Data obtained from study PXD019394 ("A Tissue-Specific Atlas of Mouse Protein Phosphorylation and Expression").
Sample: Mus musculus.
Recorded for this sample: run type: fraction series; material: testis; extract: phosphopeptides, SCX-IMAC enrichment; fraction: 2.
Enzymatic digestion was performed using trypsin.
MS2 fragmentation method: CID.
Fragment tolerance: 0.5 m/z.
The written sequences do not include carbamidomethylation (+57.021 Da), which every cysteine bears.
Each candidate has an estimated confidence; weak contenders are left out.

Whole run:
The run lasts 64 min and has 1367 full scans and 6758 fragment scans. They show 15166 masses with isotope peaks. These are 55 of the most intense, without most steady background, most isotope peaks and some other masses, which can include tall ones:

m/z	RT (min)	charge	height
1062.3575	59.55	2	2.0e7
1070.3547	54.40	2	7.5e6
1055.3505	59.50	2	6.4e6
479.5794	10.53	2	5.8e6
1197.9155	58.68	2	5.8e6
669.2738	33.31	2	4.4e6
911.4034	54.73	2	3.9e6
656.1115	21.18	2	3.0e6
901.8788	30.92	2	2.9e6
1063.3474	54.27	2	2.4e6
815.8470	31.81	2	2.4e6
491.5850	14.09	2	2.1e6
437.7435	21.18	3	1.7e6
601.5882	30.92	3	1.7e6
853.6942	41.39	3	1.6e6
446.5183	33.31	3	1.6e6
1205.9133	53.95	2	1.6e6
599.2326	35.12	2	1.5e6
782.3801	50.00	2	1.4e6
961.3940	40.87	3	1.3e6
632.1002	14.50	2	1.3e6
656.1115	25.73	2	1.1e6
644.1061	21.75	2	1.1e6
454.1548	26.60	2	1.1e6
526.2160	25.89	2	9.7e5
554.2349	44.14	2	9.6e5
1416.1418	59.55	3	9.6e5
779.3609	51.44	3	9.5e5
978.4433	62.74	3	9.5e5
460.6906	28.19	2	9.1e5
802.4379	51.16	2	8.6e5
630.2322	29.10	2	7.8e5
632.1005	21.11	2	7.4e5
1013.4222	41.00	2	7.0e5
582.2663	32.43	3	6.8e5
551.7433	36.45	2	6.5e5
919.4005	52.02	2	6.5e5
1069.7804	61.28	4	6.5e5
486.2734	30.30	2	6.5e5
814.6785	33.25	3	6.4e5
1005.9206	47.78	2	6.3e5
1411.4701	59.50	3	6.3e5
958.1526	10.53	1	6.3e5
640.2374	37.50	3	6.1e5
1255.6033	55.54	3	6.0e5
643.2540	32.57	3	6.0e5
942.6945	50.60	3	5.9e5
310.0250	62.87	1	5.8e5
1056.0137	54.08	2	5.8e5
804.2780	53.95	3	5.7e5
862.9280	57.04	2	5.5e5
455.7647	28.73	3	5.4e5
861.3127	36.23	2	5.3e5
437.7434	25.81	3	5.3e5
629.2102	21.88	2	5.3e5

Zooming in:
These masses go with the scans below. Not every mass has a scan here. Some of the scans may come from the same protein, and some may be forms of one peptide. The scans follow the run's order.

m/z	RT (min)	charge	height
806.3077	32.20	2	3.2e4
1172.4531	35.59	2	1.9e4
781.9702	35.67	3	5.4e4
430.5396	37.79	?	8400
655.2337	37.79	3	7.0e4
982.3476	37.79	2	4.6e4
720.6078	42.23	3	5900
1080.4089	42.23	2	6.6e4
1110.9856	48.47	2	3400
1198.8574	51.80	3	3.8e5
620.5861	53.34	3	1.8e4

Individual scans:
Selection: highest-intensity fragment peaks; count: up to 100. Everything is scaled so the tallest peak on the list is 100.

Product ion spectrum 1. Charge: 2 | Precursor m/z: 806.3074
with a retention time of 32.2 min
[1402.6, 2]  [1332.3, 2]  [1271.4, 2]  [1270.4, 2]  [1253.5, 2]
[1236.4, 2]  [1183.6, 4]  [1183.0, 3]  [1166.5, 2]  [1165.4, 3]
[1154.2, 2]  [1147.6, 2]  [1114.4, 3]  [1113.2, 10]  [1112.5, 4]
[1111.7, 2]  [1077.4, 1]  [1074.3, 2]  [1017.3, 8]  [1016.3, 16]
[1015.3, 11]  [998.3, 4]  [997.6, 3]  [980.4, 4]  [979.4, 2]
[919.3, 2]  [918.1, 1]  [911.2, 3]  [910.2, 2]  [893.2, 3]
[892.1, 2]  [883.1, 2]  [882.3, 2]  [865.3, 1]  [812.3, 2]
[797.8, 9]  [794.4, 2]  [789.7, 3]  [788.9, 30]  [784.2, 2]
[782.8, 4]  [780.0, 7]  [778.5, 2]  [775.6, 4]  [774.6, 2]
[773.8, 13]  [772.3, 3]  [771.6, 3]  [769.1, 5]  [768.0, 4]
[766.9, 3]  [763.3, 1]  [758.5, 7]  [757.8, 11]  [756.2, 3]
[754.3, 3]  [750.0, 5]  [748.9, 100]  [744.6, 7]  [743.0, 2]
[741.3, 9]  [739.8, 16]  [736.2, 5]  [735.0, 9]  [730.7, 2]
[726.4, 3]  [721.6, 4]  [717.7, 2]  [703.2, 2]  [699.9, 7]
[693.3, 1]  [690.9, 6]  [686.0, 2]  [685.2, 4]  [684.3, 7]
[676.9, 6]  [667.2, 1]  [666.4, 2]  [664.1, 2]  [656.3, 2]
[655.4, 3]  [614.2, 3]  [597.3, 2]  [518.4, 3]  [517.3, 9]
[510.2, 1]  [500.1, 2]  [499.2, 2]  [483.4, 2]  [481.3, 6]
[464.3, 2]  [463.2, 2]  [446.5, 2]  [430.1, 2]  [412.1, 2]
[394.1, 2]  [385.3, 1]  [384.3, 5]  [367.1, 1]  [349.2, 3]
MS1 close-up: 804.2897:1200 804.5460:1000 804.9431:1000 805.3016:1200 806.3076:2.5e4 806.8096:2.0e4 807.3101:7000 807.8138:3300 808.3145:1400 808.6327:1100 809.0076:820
Fragment matches: 349.2: y3, 517.3: y5, 684.3: y6, 1015.3: y9, 430.1: b5, 757.8: parent-H3PO4²⁺, 518.4: y5 13C, 685.2: y6 13C
Candidate: SGPTSS[Phospho]PFSS[Phospho]PASSR
Conf.: uncertain
Other candidates: SGPTS[Phospho]SPFSS[Phospho]PASSR, outside chance; SGPT[Phospho]SSPFSS[Phospho]PASSR, outside chance; S[Phospho]GPTSSPFSS[Phospho]PASSR, outside chance
The peaks do not settle the modification site.

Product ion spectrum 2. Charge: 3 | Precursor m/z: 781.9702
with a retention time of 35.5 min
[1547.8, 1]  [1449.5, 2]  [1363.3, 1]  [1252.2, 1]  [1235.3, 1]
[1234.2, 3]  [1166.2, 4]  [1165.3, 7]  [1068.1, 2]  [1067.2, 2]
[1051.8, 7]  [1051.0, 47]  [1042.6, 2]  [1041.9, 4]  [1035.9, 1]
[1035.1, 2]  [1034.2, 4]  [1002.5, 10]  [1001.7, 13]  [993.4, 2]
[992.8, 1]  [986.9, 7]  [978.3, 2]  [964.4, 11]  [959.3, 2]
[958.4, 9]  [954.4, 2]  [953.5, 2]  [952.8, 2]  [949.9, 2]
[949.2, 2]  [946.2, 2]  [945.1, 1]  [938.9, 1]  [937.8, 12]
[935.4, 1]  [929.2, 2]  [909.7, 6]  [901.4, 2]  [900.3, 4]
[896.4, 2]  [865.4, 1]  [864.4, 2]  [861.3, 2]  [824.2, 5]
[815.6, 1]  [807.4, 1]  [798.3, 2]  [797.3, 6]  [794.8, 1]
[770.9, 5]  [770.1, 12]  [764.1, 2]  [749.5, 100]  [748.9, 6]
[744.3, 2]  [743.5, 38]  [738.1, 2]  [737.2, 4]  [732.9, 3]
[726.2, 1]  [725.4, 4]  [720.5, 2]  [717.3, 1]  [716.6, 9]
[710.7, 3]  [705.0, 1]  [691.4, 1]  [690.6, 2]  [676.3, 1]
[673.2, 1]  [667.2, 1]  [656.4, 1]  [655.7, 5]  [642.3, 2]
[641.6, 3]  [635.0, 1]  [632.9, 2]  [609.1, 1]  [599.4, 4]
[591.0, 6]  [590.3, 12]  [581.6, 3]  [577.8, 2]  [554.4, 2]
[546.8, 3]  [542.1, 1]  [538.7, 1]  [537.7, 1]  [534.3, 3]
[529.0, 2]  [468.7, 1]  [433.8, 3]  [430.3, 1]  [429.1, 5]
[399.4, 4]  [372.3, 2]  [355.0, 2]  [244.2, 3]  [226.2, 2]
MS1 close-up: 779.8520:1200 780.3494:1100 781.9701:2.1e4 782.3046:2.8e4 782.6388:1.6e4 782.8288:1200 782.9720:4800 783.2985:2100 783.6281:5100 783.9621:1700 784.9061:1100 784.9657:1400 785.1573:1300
Fragment matches: 244.2: y2, 429.1: y4, 599.4: y6, 797.3: y8, 399.4: y8²⁺, 964.4: y9, 546.8: y10²⁺, 590.3: y11²⁺, 655.7: y12²⁺, 720.5: y13²⁺, 1034.2: b8, 1165.3: b9, 690.6: b11²⁺, 958.4: b16²⁺, 986.9: b17²⁺, 1051.0: b18²⁺, 433.8: y9-H3PO4²⁺, 534.3: b9-H3PO4²⁺, 577.8: b10-H3PO4²⁺, 641.6: b11-H3PO4²⁺, 1449.5: b12-H3PO4, 725.4: b12-H3PO4²⁺, 824.2: b14-H3PO4²⁺, 909.7: b16-H3PO4²⁺, 937.8: b17-H3PO4²⁺, 1001.7: b18-H3PO4²⁺, 1041.9: b18-H2O²⁺, 749.5: parent-H3PO4³⁺, 798.3: y8 13C, 1035.1: b8 13C, 1166.2: b9 13C
Candidate: RLS[Phospho]GDS[Phospho]EEMSQS[Phospho]PTGLGQPK
Conf.: probable

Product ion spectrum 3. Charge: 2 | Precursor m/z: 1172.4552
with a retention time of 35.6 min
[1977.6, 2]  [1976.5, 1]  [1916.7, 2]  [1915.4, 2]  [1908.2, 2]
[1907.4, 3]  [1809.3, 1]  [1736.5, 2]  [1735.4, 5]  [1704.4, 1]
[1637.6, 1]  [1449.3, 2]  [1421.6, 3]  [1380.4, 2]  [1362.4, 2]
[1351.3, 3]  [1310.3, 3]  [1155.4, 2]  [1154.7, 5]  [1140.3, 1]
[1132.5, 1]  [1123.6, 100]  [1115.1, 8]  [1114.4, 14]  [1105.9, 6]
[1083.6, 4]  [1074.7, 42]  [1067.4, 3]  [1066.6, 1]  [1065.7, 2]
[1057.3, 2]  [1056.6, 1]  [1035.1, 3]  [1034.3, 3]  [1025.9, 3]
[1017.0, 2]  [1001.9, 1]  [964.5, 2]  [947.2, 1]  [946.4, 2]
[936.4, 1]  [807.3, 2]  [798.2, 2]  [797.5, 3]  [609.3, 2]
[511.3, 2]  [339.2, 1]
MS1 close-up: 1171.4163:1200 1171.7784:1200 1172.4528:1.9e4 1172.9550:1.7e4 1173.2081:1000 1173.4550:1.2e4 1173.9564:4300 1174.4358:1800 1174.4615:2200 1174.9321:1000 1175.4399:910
Same neutral mass as scan 2, at another charge and at about the same time. Recurring here: that scan's b8, y8 and y9.
Fragment matches: 797.5: y8, 964.5: y9, 1310.3: y12, 1907.4: y17, 1034.3: b8, 1380.4: b11, 1421.6: y13-H2O, 1637.6: y15-H3PO4, 339.2: b3-H3PO4, 511.3: b5-H3PO4, 807.3: b7-H3PO4, 936.4: b8-H3PO4, 1067.4: b9-H3PO4, 1449.3: b12-H3PO4, 1123.6: parent-H3PO4²⁺
Candidate: RLS[Phospho]GDS[Phospho]EEMSQS[Phospho]PTGLGQPK
Conf.: probable

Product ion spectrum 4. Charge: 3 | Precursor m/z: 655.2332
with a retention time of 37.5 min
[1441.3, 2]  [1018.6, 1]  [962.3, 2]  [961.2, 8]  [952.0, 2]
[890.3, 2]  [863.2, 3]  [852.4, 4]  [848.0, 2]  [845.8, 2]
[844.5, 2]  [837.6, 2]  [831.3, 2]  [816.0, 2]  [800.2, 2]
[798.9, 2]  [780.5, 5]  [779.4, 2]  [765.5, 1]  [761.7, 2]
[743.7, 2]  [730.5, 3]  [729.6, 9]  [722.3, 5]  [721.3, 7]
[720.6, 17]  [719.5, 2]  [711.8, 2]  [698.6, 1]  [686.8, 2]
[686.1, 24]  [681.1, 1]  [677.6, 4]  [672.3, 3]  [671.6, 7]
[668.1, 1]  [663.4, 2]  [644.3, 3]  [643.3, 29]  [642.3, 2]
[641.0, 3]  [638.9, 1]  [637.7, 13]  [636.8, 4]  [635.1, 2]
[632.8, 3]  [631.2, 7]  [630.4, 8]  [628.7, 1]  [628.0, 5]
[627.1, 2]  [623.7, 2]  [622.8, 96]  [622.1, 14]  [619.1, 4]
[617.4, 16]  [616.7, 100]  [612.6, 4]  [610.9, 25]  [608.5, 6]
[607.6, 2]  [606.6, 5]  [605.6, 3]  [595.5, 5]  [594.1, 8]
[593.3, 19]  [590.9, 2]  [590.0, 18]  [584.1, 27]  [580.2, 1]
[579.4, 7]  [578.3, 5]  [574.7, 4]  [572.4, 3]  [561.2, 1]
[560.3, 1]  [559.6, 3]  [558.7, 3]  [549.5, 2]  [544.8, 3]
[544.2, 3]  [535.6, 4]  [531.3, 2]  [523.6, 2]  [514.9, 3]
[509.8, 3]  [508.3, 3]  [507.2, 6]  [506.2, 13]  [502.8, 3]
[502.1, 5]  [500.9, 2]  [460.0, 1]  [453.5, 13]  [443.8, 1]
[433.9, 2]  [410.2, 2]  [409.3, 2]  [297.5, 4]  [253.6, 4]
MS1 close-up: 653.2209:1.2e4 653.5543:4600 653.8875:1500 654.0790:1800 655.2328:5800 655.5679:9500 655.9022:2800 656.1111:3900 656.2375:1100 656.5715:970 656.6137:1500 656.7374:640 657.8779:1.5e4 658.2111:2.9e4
Fragment matches: 409.3: y3, 506.2: y4, 502.1: y9²⁺, 558.7: y10²⁺, 961.2: b8, 622.1: b11²⁺, 686.1: b12²⁺, 453.5: y9-H3PO4²⁺, 863.2: b8-H3PO4, 544.2: b10-H3PO4²⁺, 584.1: b10-H2O²⁺, 720.6: b13-H2O²⁺, 593.3: y5 or b10²⁺, 637.7: b12-H3PO4²⁺ or y12-NH3²⁺, 729.6: b13²⁺ or b14-H3PO4²⁺, 622.8: parent-H3PO4³⁺, 507.2: y4 13C, 962.3: b8 13C
Candidate: T[Phospho]HS[Phospho]TSSSIGS[Phospho]GESPFSR
Conf.: outside chance
Other candidates: T[Phospho]HSTSSS[Phospho]IGS[Phospho]GESPFSR, outside chance; T[Phospho]HSTS[Phospho]SSIGS[Phospho]GESPFSR, outside chance; THS[Phospho]TSSS[Phospho]IGS[Phospho]GESPFSR, outside chance
The peaks do not settle the modification site.

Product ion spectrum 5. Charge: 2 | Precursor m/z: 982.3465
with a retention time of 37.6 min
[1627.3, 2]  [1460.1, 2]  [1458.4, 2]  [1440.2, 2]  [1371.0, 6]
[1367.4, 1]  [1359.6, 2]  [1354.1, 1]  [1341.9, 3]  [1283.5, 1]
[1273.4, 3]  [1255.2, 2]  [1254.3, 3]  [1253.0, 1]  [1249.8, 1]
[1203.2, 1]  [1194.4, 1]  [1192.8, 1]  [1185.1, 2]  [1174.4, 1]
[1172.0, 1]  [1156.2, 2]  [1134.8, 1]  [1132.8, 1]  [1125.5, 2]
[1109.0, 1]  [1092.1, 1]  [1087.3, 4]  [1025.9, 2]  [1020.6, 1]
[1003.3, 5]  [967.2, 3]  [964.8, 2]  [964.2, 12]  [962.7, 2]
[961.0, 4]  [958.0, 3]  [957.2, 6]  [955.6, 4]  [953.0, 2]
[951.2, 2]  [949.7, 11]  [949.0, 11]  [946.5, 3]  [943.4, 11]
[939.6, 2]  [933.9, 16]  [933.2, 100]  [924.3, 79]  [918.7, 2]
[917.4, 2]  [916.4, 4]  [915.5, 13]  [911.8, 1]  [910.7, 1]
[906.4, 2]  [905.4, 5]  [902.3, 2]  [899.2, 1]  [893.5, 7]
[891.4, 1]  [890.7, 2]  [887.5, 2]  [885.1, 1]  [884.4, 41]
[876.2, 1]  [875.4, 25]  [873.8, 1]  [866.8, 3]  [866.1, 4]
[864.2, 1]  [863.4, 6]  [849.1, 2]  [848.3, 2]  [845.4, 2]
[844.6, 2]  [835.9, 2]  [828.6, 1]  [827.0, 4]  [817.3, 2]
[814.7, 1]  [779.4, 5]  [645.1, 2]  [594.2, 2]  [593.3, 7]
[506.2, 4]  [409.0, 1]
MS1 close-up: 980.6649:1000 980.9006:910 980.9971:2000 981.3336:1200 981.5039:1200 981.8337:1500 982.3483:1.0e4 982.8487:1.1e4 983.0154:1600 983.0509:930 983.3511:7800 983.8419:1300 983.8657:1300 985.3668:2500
Fragment matches: 506.2: y4, 779.4: y7, 1003.3: y9, 961.0: b8, 1458.4: b13, 905.4: y9-H3PO4, 1359.6: y13-H3PO4, 863.4: b8-H3PO4, 943.4: b8-H2O, 1087.3: b10-H3PO4, 1273.4: b12-H3PO4, 933.2: parent-H3PO4²⁺, 906.4: y9-H3PO4 13C
Candidate: T[Phospho]HSTSSS[Phospho]IGS[Phospho]GESPFSR
Conf.: outside chance
Other candidates: T[Phospho]HSTS[Phospho]SSIGS[Phospho]GESPFSR, outside chance; T[Phospho]HSTSS[Phospho]SIGS[Phospho]GESPFSR, outside chance; T[Phospho]HS[Phospho]TSSSIGS[Phospho]GESPFSR, outside chance
The peaks do not settle the modification site.

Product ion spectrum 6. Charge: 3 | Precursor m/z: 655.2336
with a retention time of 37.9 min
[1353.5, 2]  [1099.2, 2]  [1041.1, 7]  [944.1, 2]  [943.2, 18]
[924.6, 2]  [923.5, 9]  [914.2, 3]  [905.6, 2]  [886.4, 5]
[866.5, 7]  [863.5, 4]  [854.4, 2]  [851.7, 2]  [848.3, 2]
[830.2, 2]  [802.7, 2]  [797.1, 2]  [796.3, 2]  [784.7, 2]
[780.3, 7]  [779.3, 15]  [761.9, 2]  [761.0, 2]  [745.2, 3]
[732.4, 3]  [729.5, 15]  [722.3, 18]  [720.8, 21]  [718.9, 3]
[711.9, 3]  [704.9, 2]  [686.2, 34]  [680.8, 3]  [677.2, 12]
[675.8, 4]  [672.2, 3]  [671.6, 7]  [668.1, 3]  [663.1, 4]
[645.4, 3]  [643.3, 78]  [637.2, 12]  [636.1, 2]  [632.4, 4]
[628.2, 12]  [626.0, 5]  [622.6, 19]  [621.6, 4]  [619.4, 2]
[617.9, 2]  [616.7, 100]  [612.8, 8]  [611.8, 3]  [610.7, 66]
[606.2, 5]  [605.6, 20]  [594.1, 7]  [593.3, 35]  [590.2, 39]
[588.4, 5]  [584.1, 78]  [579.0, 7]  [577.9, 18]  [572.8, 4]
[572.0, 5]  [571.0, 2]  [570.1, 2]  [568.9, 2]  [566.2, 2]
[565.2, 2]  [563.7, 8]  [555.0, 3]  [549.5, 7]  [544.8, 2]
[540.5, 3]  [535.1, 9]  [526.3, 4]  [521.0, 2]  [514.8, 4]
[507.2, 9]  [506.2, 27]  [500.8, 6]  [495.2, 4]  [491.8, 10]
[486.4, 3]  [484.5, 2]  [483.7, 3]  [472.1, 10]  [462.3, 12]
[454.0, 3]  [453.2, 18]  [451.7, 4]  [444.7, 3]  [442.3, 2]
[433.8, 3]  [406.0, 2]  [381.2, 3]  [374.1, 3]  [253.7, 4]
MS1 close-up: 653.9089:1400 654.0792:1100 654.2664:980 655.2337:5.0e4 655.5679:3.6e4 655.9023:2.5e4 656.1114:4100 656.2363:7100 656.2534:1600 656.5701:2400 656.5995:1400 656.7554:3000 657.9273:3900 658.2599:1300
Fragment matches: 506.2: y4, 722.3: y6, 779.3: y7, 866.5: y8, 433.8: y8²⁺, 923.5: y9, 462.3: y9²⁺, 1041.1: b8, 621.6: b11²⁺, 686.2: b12²⁺, 851.7: b15²⁺, 453.2: y9-H2O²⁺, 663.1: b6-H3PO4, 830.2: b7-H3PO4, 943.2: b8-H3PO4, 472.1: b8-H3PO4²⁺, 500.8: b9-H3PO4²⁺, 584.1: b10-H2O²⁺, 572.8: b11-H3PO4²⁺, 677.2: b12-H2O²⁺, 720.8: b13-H2O²⁺, 802.7: b15-H3PO4²⁺, 593.3: y5 or b10²⁺, 637.2: b12-H3PO4²⁺ or y12-NH3²⁺, 729.5: b13²⁺ or b14-H3PO4²⁺, 622.6: parent-H3PO4³⁺, 507.2: y4 13C, 780.3: y7 13C, 924.6: y9 13C, 944.1: b8-H3PO4 13C
Candidate: T[Phospho]HST[Phospho]SSS[Phospho]IGSGESPFSR
Conf.: outside chance
Other candidates: T[Phospho]HS[Phospho]TSSS[Phospho]IGSGESPFSR, outside chance; THS[Phospho]T[Phospho]SSS[Phospho]IGSGESPFSR, outside chance; T[Phospho]HST[Phospho]SS[Phospho]SIGSGESPFSR, outside chance
The peaks do not settle the modification site.

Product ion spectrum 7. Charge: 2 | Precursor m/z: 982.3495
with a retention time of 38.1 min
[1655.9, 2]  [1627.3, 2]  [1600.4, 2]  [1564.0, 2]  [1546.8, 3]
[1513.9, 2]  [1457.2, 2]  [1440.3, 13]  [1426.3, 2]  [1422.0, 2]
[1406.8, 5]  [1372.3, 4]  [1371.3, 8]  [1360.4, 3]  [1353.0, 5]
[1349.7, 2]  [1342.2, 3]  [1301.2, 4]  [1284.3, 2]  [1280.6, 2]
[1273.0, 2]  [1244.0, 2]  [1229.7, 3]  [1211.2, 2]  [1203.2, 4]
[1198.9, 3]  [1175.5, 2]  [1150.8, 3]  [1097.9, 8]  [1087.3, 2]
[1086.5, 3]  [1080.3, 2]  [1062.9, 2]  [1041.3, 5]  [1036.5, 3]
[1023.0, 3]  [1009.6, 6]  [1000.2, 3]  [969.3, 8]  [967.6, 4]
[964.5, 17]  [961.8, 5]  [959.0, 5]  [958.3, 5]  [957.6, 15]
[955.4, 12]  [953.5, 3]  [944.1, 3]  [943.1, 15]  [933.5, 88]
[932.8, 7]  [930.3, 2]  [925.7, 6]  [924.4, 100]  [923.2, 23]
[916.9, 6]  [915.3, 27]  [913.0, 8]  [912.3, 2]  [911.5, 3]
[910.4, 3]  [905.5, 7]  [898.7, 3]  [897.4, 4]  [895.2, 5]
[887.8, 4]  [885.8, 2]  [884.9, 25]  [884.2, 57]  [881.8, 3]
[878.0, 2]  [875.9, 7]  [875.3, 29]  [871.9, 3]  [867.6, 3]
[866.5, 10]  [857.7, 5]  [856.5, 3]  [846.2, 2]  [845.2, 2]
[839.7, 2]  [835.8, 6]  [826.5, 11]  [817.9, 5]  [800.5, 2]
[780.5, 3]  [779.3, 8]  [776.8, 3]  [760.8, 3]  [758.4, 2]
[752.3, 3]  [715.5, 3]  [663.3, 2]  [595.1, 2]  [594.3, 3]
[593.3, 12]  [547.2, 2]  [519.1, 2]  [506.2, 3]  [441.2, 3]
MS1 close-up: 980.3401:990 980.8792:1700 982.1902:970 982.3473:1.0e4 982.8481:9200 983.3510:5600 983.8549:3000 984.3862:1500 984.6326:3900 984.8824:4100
Fragment matches: 506.2: y4, 593.3: y5, 779.3: y7, 866.5: y8, 923.2: y9, 1036.5: y10, 1041.3: b8, 1371.3: b12, 663.3: b6-H3PO4, 943.1: b8-H3PO4, 1000.2: b9-H3PO4, 1080.3: b9-H2O, 1360.4: b13-H3PO4, 1440.3: b13-H2O, 933.5: parent-H3PO4²⁺, 780.5: y7 13C, 867.6: y8 13C, 944.1: b8-H3PO4 13C, 1372.3: b12 13C
Candidate: THS[Phospho]TSS[Phospho]S[Phospho]IGSGESPFSR
Conf.: outside chance
Other candidates: T[Phospho]HSTSS[Phospho]S[Phospho]IGSGESPFSR, outside chance; T[Phospho]HS[Phospho]TSSS[Phospho]IGSGESPFSR, outside chance; THS[Phospho]TS[Phospho]SS[Phospho]IGSGESPFSR, outside chance
The peaks do not settle the modification site.

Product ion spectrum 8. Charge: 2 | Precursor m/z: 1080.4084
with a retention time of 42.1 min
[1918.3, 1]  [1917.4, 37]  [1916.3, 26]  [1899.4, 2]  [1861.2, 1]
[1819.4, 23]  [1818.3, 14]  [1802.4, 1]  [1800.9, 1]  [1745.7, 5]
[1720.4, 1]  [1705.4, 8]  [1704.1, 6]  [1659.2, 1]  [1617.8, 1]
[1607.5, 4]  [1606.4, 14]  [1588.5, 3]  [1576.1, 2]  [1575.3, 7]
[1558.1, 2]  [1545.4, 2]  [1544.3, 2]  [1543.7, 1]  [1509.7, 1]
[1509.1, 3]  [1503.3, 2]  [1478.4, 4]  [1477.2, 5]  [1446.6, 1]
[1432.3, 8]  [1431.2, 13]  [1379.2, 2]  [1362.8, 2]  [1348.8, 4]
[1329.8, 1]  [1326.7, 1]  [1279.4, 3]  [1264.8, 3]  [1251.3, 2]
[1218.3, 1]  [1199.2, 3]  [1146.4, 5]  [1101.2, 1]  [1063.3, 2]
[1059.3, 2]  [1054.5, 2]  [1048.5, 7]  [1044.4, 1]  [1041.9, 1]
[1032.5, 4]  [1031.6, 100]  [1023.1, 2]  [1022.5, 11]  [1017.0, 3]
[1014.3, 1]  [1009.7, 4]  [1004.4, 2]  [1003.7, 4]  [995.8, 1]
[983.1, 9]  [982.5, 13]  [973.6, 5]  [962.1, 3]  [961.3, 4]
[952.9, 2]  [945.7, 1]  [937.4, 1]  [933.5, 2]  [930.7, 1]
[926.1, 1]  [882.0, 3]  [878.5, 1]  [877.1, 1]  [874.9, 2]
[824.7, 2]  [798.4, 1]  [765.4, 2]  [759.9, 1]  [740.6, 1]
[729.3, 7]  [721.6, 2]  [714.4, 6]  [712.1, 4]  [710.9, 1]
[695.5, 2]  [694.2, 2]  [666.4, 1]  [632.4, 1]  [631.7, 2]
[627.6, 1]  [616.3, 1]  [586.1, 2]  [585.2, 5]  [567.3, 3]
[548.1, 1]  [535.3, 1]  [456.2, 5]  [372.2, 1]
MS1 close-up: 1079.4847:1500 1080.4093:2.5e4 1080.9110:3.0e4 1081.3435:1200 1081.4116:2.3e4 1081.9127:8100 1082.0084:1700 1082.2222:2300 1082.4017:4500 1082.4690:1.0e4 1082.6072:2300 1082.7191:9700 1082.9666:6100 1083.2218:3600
Fragment matches: 456.2: y4, 585.2: y5, 714.4: y6, 1431.2: y11, 1745.7: y14, 729.3: b7, 1059.3: b9, 1575.3: b13, 1916.3: b16, 567.3: y5-H2O, 882.0: y15-H3PO4²⁺, 712.1: b7-NH3, 798.4: b8-H3PO4, 961.3: b9-H3PO4, 1606.4: b14-H3PO4, 1818.3: b16-H3PO4, 1899.4: b16-NH3, 1031.6: parent-H3PO4²⁺, 586.1: y5 13C, 1432.3: y11 13C, 1576.1: b13 13C, 1607.5: b14-H3PO4 13C, 1917.4: b16 13C
Candidate: GLEDSNIS[Phospho]YGS[Phospho]YEEPDPK
Conf.: probable

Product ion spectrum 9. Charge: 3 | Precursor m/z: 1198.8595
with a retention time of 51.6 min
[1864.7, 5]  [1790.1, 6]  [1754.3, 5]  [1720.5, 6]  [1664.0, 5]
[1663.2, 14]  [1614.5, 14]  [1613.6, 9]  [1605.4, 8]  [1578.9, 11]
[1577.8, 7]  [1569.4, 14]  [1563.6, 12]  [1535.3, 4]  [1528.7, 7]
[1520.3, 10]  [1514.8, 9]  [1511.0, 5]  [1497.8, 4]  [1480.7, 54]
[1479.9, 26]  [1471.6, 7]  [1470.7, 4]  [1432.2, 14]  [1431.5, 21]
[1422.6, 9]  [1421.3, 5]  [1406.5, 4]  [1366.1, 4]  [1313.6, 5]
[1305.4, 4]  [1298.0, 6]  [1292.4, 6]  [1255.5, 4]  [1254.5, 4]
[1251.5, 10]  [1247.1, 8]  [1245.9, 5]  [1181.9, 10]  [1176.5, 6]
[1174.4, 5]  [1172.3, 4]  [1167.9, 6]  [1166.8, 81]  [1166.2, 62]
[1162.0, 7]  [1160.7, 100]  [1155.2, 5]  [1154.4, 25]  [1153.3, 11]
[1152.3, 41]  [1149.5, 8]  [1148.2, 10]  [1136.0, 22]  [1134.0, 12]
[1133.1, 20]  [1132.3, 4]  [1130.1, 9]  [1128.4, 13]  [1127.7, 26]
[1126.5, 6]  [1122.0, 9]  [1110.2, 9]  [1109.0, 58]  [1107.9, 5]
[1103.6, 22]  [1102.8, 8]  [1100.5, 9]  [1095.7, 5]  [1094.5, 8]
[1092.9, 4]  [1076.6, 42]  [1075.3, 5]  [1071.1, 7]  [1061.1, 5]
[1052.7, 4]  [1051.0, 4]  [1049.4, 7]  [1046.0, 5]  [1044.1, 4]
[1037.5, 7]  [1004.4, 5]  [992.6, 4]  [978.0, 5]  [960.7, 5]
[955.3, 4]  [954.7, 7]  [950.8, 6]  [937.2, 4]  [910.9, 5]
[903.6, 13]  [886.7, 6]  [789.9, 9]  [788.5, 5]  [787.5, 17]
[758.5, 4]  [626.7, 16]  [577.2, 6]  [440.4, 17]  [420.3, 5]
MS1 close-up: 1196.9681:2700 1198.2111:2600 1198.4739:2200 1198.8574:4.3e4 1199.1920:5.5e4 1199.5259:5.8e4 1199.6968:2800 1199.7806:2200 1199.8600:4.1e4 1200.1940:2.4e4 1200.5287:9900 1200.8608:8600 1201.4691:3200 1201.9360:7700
Fragment matches: 440.4: y4, 787.5: y7, 1154.4: y10, 1251.5: y11, 626.7: y11²⁺, 1103.6: y19²⁺, 1152.3: y20²⁺, 1614.5: y28²⁺, 1076.6: y28³⁺, 1109.0: y29³⁺, 1292.4: b12, 1563.6: b15, 910.9: y16-H3PO4²⁺, 1422.6: y25-H2O²⁺, 1514.8: y27-H3PO4²⁺, 1174.4: b11-NH3, 1569.4: b28-H2O²⁺, 1577.8: b29-H3PO4²⁺, 789.9: b16-H3PO4²⁺ or y13²⁺, 1431.5: y25²⁺ or y26-H3PO4²⁺, 1613.6: b30-H3PO4²⁺ or y29-H3PO4²⁺, 1166.2: parent-H3PO4³⁺, 788.5: y7 13C
Candidate: AQAPTS[Phospho]PPCNSTPSSLLLNCS[Phospho]PSLS[Phospho]PLHPAPR
Conf.: uncertain
Other candidates: AQAPTS[Phospho]PPCNSTPSSLLLNCS[Phospho]PS[Phospho]LSPLHPAPR, outside chance; AQAPT[Phospho]SPPCNSTPSSLLLNCS[Phospho]PSLS[Phospho]PLHPAPR, outside chance
The peaks do not settle the modification site.

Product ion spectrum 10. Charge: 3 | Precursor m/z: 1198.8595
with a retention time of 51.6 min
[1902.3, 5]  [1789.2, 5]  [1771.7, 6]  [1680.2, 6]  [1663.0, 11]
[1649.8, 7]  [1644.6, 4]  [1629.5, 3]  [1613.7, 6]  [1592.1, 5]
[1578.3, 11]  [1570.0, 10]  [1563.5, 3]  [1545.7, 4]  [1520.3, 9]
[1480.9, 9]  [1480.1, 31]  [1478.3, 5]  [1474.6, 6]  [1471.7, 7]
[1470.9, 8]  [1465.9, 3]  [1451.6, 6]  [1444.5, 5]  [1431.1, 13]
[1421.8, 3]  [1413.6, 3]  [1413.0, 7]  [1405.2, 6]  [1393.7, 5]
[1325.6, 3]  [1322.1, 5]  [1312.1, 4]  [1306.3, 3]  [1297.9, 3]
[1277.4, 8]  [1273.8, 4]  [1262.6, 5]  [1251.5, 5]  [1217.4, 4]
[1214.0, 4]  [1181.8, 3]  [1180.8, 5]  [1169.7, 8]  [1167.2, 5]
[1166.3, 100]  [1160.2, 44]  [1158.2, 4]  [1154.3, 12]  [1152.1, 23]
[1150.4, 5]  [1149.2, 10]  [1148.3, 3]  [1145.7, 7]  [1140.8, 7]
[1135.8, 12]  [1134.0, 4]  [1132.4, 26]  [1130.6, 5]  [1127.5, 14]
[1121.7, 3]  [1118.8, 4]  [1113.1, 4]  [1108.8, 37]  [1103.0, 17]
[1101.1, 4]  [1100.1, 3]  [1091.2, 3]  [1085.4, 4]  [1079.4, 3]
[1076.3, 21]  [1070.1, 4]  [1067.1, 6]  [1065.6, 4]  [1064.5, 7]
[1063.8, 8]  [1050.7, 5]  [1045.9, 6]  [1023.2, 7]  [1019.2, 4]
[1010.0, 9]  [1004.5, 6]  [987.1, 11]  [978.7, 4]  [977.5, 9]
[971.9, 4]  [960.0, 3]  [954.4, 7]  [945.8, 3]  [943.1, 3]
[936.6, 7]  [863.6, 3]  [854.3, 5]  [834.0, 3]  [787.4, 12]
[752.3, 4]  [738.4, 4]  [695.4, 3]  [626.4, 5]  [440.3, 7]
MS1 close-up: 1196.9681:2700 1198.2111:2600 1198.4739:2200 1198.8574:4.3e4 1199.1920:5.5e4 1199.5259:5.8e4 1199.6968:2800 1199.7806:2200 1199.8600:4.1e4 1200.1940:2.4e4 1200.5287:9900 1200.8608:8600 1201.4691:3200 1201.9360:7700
Fragment matches: 787.4: y7, 1154.3: y10, 1251.5: y11, 1152.1: y20²⁺, 1480.1: y26²⁺, 987.1: y26³⁺, 1663.0: y29²⁺, 1108.8: y29³⁺, 1132.4: y30³⁺, 854.3: y15-H3PO4²⁺, 1431.1: y26-H3PO4²⁺, 1470.9: y26-H2O²⁺, 1578.3: y13 or b28²⁺, 1166.3: parent-H3PO4³⁺
Candidate: AQAPTS[Phospho]PPCNSTPSSLLLNCS[Phospho]PSLS[Phospho]PLHPAPR
Conf.: uncertain
Other candidates: AQAPT[Phospho]SPPCNSTPSSLLLNCS[Phospho]PSLS[Phospho]PLHPAPR, outside chance
The peaks do not settle the modification site.

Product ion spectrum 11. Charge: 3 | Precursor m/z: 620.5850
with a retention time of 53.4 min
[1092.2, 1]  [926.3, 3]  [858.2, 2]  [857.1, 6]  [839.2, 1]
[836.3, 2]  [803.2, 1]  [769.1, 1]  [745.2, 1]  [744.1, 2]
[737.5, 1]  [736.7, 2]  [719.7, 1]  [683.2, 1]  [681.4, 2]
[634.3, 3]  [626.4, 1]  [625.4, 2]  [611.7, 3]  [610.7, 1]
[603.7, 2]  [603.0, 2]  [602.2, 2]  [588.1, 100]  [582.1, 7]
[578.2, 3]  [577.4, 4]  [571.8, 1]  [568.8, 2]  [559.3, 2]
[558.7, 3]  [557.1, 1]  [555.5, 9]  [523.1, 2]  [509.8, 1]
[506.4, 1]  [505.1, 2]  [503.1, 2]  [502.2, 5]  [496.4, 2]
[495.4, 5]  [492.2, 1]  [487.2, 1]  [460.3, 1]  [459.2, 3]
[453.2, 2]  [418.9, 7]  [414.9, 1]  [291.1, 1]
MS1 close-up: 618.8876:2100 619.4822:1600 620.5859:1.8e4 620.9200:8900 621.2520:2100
Fragment matches: 495.4: y5, 418.9: y8²⁺, 502.2: y9²⁺, 558.7: y10²⁺, 744.1: b6, 453.2: y9-H3PO4²⁺, 926.3: b8-H3PO4, 568.8: b10-H3PO4²⁺, 634.3: b11-H3PO4²⁺, 588.1: parent-H3PO4³⁺, 496.4: y5 13C, 745.2: b6 13C
Candidate: KPS[Phospho]S[Phospho]PSLS[Phospho]PLMGFGSK
Conf.: probable
Other candidates: KPSS[Phospho]PS[Phospho]LS[Phospho]PLMGFGSK, outside chance
The peaks do not settle the modification site.

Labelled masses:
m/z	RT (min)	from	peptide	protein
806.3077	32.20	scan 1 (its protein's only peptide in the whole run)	SGPTSS[Phospho]PFSS[Phospho]PASSR (site uncertain)	Pom121 (rests on one peptide)
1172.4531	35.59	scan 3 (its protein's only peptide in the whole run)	RLS[Phospho]GDS[Phospho]EEMSQS[Phospho]PTGLGQPK	Baz2a (rests on one peptide)
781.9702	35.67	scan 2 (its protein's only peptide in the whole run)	RLS[Phospho]GDS[Phospho]EEMSQS[Phospho]PTGLGQPK	Baz2a (rests on one peptide)
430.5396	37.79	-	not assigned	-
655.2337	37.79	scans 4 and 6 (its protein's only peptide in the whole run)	T[Phospho]HST[Phospho]SSS[Phospho]IGSGESPFSR (only a guess)	Ndrg3, if the peptide is right (rests on one peptide)
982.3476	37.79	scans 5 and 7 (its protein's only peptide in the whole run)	THS[Phospho]TSS[Phospho]S[Phospho]IGSGESPFSR (only a guess)	Ndrg3, if the peptide is right (rests on one peptide)
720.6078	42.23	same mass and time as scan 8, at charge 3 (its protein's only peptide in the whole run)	GLEDSNIS[Phospho]YGS[Phospho]YEEPDPK	Taf1 (rests on one peptide)
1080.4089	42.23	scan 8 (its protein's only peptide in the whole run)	GLEDSNIS[Phospho]YGS[Phospho]YEEPDPK	Taf1 (rests on one peptide)
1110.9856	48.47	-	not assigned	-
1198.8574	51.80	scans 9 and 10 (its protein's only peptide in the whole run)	AQAPTS[Phospho]PPCNSTPSSLLLNCS[Phospho]PSLS[Phospho]PLHPAPR (uncertain)	Acd, if the peptide is right (rests on one peptide)
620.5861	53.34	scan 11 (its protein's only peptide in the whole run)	KPS[Phospho]S[Phospho]PSLS[Phospho]PLMGFGSK (site uncertain)	Pard3b (rests on one peptide)